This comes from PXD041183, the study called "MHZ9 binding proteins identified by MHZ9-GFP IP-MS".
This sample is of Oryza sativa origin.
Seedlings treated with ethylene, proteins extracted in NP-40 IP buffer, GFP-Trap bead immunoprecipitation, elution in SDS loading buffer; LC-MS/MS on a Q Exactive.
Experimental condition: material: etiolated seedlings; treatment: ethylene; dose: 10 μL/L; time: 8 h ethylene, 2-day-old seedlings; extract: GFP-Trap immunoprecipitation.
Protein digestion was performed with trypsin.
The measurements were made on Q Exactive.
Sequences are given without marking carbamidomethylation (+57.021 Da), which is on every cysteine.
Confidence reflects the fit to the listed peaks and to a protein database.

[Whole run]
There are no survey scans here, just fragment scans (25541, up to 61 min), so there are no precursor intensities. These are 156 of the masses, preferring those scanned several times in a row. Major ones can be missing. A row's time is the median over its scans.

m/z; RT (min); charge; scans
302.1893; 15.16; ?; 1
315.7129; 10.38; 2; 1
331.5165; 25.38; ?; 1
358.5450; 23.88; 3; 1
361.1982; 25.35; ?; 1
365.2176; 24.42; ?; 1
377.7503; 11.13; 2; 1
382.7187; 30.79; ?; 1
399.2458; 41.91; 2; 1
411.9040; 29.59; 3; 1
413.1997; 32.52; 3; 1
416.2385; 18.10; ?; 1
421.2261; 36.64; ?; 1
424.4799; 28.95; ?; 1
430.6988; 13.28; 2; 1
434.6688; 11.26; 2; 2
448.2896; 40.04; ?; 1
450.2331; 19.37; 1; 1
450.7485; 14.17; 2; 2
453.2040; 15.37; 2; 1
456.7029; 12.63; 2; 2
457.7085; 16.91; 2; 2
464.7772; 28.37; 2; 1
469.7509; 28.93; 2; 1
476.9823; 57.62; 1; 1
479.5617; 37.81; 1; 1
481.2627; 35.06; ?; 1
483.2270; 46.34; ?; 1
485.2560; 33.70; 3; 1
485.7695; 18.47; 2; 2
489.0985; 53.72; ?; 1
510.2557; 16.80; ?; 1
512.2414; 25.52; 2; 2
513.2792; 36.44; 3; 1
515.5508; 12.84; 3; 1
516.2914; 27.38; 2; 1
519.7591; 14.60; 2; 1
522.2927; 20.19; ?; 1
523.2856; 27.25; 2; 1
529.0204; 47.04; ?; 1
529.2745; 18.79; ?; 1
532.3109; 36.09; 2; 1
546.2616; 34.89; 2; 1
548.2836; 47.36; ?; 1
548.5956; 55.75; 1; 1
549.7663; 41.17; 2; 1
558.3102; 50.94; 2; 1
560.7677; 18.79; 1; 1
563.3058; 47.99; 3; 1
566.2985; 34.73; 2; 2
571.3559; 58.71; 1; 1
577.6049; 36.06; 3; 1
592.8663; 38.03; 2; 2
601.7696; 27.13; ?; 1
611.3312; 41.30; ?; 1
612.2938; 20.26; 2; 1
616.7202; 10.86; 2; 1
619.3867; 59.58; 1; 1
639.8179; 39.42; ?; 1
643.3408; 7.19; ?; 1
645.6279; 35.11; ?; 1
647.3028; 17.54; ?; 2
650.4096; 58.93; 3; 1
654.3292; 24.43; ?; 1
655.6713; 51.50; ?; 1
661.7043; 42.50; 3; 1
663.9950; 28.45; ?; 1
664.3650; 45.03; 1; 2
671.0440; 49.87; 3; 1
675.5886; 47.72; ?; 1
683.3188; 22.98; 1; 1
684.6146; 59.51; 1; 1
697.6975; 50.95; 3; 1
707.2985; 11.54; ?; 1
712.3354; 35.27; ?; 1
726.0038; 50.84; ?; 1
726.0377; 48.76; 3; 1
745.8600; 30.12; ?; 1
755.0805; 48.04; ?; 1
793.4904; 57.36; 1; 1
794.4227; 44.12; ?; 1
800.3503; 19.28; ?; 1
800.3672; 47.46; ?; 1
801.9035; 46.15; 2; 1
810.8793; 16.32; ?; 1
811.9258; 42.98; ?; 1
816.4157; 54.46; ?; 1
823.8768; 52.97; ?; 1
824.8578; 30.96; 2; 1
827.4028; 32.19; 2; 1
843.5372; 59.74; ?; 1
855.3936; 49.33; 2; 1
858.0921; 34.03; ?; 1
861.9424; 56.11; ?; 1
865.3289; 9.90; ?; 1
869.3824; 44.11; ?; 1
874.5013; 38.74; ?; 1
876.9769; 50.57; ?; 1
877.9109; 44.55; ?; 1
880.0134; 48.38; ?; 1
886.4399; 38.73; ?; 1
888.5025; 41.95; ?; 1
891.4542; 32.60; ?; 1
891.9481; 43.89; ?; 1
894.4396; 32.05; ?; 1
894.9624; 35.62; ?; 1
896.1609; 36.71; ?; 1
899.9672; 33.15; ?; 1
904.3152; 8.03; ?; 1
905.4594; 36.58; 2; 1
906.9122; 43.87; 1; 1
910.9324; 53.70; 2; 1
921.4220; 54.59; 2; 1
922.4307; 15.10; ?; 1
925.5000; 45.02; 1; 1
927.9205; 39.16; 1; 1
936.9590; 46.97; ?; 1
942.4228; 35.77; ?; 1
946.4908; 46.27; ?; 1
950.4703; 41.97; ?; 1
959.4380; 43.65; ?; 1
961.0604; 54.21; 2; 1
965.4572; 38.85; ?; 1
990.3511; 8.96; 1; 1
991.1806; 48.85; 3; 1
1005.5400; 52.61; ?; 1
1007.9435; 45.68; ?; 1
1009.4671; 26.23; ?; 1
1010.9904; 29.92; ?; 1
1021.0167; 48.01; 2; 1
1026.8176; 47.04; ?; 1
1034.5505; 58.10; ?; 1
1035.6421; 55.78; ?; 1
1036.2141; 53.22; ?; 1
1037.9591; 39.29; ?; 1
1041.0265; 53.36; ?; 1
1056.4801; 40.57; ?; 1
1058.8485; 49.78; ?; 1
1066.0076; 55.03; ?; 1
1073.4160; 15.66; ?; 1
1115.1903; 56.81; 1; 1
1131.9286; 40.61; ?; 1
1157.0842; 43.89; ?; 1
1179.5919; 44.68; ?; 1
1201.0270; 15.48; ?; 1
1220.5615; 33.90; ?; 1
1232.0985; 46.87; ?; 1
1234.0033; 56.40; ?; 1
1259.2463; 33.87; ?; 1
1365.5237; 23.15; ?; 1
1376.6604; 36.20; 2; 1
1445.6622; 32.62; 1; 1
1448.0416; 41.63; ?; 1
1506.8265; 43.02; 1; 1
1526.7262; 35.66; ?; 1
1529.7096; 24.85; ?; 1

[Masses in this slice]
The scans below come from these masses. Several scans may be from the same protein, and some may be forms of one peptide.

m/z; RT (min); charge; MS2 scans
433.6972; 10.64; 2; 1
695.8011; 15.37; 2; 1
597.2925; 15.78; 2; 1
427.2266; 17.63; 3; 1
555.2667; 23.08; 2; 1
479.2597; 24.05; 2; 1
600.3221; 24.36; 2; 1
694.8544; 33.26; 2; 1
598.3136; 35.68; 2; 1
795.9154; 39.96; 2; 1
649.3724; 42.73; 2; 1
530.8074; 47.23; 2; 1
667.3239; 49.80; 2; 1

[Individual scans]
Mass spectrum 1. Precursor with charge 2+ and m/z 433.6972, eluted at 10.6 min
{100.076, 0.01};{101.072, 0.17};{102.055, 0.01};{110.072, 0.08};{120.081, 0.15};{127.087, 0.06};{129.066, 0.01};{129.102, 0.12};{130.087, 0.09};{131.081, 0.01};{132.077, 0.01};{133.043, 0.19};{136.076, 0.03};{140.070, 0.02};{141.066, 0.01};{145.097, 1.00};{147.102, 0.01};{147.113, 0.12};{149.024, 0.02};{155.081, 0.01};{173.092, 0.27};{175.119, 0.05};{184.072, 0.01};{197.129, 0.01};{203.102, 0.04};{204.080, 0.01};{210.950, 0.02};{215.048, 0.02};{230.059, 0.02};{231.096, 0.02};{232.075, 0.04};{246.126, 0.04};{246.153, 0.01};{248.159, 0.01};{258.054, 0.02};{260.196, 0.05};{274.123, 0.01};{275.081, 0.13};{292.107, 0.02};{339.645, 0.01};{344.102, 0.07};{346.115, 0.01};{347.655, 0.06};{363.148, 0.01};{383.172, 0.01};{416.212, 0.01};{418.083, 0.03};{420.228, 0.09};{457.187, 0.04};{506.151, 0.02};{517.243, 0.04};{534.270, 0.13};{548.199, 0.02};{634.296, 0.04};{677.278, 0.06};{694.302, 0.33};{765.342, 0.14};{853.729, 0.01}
Identified fragments:
147.11 y1+
260.20 y2+
420.23 y3+
534.27 y4+
694.30 y5+
347.66 y5++
765.34 y6+
383.17 y6++
173.09 b2+
129.10 y1-H2O+
130.09 y1-NH3+
517.24 y4-NH3+
677.28 y5-NH3+
155.08 b2-H2O+
145.10 a2+
204.08 int(AC-CO)
232.08 int(AC)
246.13 int(CL-CO)
274.12 int(CL)
275.08 int(CN)
506.15 int(ACNC)
548.20 int(CNCL)
133.04 imm(C(cam))
Best candidate: TACNCLK [99%]

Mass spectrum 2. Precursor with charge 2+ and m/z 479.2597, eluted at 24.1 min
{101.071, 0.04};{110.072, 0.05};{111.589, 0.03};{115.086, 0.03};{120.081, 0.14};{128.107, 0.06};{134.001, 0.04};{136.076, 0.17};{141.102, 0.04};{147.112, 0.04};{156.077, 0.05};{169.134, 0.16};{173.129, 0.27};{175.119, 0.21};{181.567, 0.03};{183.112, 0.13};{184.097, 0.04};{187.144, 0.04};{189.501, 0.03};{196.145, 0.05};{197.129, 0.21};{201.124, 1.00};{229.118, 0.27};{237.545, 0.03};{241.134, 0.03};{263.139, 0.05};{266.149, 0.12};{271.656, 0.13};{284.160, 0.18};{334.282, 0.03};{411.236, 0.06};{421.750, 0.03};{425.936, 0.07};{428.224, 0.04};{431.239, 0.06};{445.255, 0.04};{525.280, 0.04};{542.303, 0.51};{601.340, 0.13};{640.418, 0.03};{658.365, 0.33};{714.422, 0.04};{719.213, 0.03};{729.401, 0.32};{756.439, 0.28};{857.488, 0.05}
Identified fragments:
175.12 y1+
431.24 y3+
601.34 y5+
658.37 y6+
729.40 y7+
421.75 y8++
229.12 b2+
201.12 a2+
101.07 imm(Q)
Best candidate: DLAGGLQQR [99%]

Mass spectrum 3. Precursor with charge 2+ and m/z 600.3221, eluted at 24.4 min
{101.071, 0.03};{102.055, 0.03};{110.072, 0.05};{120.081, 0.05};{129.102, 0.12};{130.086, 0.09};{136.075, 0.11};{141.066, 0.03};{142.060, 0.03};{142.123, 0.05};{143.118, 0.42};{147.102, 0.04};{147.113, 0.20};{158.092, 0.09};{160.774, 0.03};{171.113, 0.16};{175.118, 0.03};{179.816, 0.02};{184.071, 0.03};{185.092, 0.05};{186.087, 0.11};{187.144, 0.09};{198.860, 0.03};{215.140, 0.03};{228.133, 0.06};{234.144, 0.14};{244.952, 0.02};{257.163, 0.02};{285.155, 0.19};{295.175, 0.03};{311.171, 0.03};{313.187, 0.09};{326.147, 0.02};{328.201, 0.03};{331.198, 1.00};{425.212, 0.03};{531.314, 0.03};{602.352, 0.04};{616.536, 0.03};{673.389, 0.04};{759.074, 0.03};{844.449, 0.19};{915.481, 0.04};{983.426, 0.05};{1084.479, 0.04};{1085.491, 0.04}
Identified fragments:
147.11 y1+
234.14 y2+
331.20 y3+
531.31 y5+
602.35 y6+
673.39 y7+
844.45 y9+
915.48 y10+
171.11 b2+
285.16 b3+
129.10 y1-H2O+
130.09 y1-NH3+
313.19 y3-H2O+
143.12 a2+
257.16 a3+
158.09 int(NA-CO)
185.09 int(PS)
186.09 int(NA)
228.13 int(LN)
Best candidate: GLNAGNAASIPSK [99%]

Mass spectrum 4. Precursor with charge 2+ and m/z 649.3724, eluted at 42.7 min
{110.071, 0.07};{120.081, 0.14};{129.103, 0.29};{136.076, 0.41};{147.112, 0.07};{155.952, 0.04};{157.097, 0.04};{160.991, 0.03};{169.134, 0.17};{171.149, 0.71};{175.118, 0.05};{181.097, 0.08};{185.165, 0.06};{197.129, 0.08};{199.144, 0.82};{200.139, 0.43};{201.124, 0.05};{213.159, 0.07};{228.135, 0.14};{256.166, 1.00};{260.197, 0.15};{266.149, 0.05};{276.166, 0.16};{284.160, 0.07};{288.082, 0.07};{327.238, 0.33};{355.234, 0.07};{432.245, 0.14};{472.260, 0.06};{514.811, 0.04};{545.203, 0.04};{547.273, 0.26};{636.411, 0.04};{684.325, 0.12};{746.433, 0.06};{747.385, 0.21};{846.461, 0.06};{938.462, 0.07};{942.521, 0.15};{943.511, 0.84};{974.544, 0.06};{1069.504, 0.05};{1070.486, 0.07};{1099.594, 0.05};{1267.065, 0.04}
Identified fragments:
147.11 y1+
260.20 y2+
432.25 y4+
547.27 y5+
747.39 y7+
846.46 y8+
943.51 y9+
472.26 y9++
1099.59 y11+
199.14 b2+
256.17 b3+
355.23 b4+
129.10 y1-H2O+
171.15 a2+
327.24 a4+
157.10 int(VG)
169.13 int(VP-CO)
197.13 int(VP)
201.12 int(SL)
266.15 int(PVS-H2O)
284.16 int(PVS)
288.08 int(N(+0.98)GD)
Best candidate: VVGVPVSLN(+0.98)GDLK [99%]

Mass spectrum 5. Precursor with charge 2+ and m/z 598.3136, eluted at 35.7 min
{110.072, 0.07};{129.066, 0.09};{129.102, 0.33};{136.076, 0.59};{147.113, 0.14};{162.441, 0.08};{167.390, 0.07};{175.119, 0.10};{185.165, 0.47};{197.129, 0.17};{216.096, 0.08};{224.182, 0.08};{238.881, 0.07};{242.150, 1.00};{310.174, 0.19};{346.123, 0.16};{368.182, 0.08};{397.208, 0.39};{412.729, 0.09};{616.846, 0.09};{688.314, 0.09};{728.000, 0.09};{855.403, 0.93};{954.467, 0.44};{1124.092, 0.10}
Identified fragments:
147.11 y1+
310.17 y2+
397.21 y3+
855.40 y7+
954.47 y8+
129.07 b2+
242.15 b3+
129.10 y1-H2O+
346.12 int(SEE)
136.08 imm(Y)
Best candidate: GALVSEELSYK [99%]

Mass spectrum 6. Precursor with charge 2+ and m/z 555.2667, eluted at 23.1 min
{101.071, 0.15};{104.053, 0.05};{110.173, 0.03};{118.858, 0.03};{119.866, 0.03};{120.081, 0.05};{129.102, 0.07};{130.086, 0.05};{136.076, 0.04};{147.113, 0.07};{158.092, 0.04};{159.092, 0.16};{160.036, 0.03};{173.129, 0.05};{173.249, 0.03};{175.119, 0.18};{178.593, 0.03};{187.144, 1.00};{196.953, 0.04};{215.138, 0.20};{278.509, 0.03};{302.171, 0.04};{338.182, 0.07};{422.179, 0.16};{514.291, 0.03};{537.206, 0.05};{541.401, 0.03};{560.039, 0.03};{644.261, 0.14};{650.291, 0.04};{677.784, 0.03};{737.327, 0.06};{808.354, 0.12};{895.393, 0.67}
Identified fragments:
175.12 y1+
422.18 y3+
537.21 y4+
650.29 y5+
737.33 y6+
808.35 y7+
895.39 y8+
215.14 b2+
302.17 b3+
158.09 y1-NH3+
187.14 a2+
Best candidate: TISASIDCSR [99%]

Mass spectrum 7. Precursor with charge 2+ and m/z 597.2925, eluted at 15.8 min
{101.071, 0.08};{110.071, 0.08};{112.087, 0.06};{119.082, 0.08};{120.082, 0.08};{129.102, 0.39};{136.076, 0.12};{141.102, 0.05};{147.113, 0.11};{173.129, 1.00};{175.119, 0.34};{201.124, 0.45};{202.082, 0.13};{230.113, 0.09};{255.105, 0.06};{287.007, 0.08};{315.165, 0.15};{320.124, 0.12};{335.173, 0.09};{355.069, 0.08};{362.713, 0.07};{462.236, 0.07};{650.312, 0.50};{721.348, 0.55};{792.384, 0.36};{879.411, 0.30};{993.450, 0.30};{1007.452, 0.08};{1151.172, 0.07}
Identified fragments:
175.12 y1+
462.24 y4+
650.31 y6+
721.35 y7+
792.38 y8+
879.41 y9+
993.45 y10+
201.12 b2+
315.17 b3+
173.13 a2+
202.08 int(NS)
230.11 int(SAA)
112.09 imm(R-NH3)
Best candidate: SLNSAASTTADR [99%]

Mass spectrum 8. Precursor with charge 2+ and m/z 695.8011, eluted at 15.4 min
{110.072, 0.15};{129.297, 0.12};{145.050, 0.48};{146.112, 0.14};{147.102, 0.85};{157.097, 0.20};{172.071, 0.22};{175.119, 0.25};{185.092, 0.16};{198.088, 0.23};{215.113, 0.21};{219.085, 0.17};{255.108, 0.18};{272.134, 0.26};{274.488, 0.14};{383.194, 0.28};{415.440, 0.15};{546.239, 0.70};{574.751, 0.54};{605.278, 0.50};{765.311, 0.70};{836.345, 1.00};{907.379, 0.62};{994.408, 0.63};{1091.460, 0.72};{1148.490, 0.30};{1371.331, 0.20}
Identified fragments:
175.12 y1+
605.28 y5+
765.31 y6+
836.35 y7+
907.38 y8+
994.41 y9+
1091.46 y10+
546.24 y10++
1148.49 y11+
574.75 y11++
172.07 b3+
157.10 int(GV)
185.09 int(PS)
Best candidate: GGGAGPSAACCNGVR [99%]

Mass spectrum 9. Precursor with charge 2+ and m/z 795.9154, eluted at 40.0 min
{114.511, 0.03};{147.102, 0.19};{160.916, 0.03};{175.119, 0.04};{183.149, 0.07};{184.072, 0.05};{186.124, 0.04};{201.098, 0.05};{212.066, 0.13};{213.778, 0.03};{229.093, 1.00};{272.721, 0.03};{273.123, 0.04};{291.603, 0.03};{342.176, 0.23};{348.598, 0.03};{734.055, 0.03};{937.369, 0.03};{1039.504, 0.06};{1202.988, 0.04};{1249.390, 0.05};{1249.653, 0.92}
Identified fragments:
175.12 y1+
1039.50 y10+
1249.65 y12+
229.09 b2+
342.18 b3+
212.07 b2-NH3+
201.10 a2+
Best candidate: NNIPLSTAATANFTR [90%]

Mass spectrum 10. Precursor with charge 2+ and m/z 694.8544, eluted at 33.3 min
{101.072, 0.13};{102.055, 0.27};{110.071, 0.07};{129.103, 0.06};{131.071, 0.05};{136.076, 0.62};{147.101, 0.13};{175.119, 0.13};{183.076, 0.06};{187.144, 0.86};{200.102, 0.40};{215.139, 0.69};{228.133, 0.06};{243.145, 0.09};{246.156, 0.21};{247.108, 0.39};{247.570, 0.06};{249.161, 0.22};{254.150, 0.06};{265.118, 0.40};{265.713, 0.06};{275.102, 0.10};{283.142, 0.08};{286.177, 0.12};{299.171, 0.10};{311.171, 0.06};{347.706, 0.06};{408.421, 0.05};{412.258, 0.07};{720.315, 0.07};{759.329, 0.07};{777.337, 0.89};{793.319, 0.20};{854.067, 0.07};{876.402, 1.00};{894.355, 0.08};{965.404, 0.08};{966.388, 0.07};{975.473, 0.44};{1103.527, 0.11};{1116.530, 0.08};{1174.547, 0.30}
Identified fragments:
175.12 y1+
246.16 y2+
720.32 y6+
777.34 y7+
876.40 y8+
975.47 y9+
1103.53 y10+
215.14 b2+
286.18 b3+
759.33 y7-H2O+
187.14 a2+
200.10 int(AQ)
228.13 int(QV)
299.17 int(AQV)
412.26 int(LAQV)
101.07 imm(Q)
102.06 imm(E)
Best candidate: TLAQVVGSEEEAR [99%]

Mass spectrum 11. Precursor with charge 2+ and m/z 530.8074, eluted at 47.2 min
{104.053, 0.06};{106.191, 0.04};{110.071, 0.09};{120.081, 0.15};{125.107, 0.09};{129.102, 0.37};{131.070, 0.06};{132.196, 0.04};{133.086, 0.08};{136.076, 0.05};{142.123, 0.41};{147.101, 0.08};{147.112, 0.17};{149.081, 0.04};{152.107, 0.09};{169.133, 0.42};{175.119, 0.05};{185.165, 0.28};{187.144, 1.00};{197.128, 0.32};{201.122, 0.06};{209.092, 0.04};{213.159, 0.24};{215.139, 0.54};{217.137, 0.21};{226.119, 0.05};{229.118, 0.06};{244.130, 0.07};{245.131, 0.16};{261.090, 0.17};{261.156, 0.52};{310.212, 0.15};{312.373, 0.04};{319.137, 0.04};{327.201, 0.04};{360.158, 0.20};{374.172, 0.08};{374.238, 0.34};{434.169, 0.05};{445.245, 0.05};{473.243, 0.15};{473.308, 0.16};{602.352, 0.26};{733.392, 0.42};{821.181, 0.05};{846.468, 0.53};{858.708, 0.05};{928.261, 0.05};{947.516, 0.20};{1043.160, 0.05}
Identified fragments:
147.11 y1+
261.16 y2+
374.24 y3+
473.31 y4+
602.35 y5+
733.39 y6+
846.47 y7+
947.52 y8+
215.14 b2+
129.10 y1-H2O+
244.13 y2-NH3+
197.13 b2-H2O+
310.21 b3-H2O+
187.14 a2+
185.17 int(VI-CO)
201.12 int(EV-CO)
213.16 int(VI)
217.14 int(LM-CO)
229.12 int(EV)
245.13 int(LM)
261.09 int(ME)
327.20 int(VIN)
360.16 int(MEV)
374.17 int(LME)
473.24 int(LMEV)
104.05 imm(M)
Best candidate: LTLMEVINK [99%]

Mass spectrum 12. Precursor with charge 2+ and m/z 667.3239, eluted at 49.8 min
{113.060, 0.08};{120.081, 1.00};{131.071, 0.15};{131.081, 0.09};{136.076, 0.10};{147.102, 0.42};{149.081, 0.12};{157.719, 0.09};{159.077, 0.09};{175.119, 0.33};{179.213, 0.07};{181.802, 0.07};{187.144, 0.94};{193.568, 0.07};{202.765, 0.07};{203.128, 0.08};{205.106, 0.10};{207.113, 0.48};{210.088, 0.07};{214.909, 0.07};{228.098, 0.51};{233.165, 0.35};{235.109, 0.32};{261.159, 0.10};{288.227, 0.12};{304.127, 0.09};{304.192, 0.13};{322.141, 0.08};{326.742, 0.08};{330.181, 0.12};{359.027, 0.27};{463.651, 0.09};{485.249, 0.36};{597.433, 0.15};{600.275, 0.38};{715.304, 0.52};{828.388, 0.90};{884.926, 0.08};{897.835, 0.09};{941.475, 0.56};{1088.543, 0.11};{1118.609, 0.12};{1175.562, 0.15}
Identified fragments:
175.12 y1+
485.25 y3+
600.28 y4+
715.30 y5+
828.39 y6+
941.48 y7+
1088.54 y8+
1175.56 y9+
159.08 b2+
228.10 b3-H2O+
131.08 a2+
207.11 int(SF-CO)
233.17 int(FL-CO)
235.11 int(SF)
261.16 int(FL)
304.13 int(SSF-H2O)
322.14 int(SSF)
120.08 imm(F)
136.08 imm(Y)
Best candidate: ASSFLLDDFYR [99%]

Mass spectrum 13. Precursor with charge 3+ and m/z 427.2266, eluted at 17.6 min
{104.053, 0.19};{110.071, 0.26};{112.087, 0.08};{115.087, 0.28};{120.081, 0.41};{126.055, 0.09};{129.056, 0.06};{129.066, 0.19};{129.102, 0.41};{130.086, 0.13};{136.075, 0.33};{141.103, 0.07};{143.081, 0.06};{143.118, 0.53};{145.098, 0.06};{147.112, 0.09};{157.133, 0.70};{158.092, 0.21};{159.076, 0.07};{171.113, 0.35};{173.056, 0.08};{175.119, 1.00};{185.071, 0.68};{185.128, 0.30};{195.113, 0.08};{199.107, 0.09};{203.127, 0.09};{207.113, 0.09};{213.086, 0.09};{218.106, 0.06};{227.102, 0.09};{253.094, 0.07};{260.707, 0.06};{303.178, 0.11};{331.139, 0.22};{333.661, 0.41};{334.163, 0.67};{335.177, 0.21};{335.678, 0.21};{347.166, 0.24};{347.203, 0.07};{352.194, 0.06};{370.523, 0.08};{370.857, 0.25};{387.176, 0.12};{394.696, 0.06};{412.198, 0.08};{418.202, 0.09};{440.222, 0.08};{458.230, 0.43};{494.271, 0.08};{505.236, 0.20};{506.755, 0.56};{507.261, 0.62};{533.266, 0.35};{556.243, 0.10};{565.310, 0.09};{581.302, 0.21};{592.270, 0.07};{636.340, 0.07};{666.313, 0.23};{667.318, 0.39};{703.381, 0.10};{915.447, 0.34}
Identified fragments:
175.12 y1+
533.27 y4+
703.38 y6+
352.19 y6++
915.45 y8+
458.23 y8++
506.76 y9++
370.52 y10+++
171.11 b2+
158.09 y1-NH3+
347.20 b4-H2O+
143.12 a2+
112.09 imm(R-NH3)
507.26 y9++ iso1
Best candidate: VAPPPDAVDKDR [99%]

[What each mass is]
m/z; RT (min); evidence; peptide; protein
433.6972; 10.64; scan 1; TACNCLK; LTP2-A (or a close relative)
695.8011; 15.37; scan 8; GGGAGPSAACCNGVR; a variant or close relative of LTP2-A
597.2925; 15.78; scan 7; SLNSAASTTADR; LTP2-A
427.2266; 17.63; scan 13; VAPPPDAVDKDR; Pyrophosphate--fructose 6-phosphate 1-phosphotransferase subunit alpha (B9G0G9)
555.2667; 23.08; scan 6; TISASIDCSR; a variant or close relative of LTP2-A
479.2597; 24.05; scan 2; DLAGGLQQR; Pyrophosphate--fructose 6-phosphate 1-phosphotransferase subunit alpha (B9G0G9)
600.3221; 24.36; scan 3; GLNAGNAASIPSK; LTP2-A (or a close relative)
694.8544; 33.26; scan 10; TLAQVVGSEEEAR; Os09g0509000 protein (Q0J0H6)
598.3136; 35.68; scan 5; GALVSEELSYK; Os09g0509000 protein (Q0J0H6)
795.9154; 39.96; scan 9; NNIPLSTAATANFTR; PBD1
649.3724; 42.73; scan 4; VVGVPVSLN(+0.98)GDLK; Pyrophosphate--fructose 6-phosphate 1-phosphotransferase subunit alpha (B9G0G9)
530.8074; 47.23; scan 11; LTLMEVINK; Pyrophosphate--fructose 6-phosphate 1-phosphotransferase subunit alpha (B9G0G9)
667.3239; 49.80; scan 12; ASSFLLDDFYR; Pyrophosphate--fructose 6-phosphate 1-phosphotransferase subunit alpha (B9G0G9)

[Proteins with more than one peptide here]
- Scans 1, 3, 6, 7 and 8: 5 peptides of Non-specific lipid-transfer protein 2A (LTP2-A, Q7XJ39) or of its close relatives.
- Scans 2, 4, 11, 12 and 13: 5 peptides of Pyrophosphate--fructose 6-phosphate 1-phosphotransferase subunit alpha (P0410E11.122, B9G0G9). These scans cover residues 10-18, 70-81, 209-221, 293-301 and 523-533 of its 617 residues.
- Scans 5 and 10: 2 peptides of Os09g0509000 protein (Os09g0509000, Q0J0H6). These scans cover residues 117-129 and 144-154 of its 396 residues.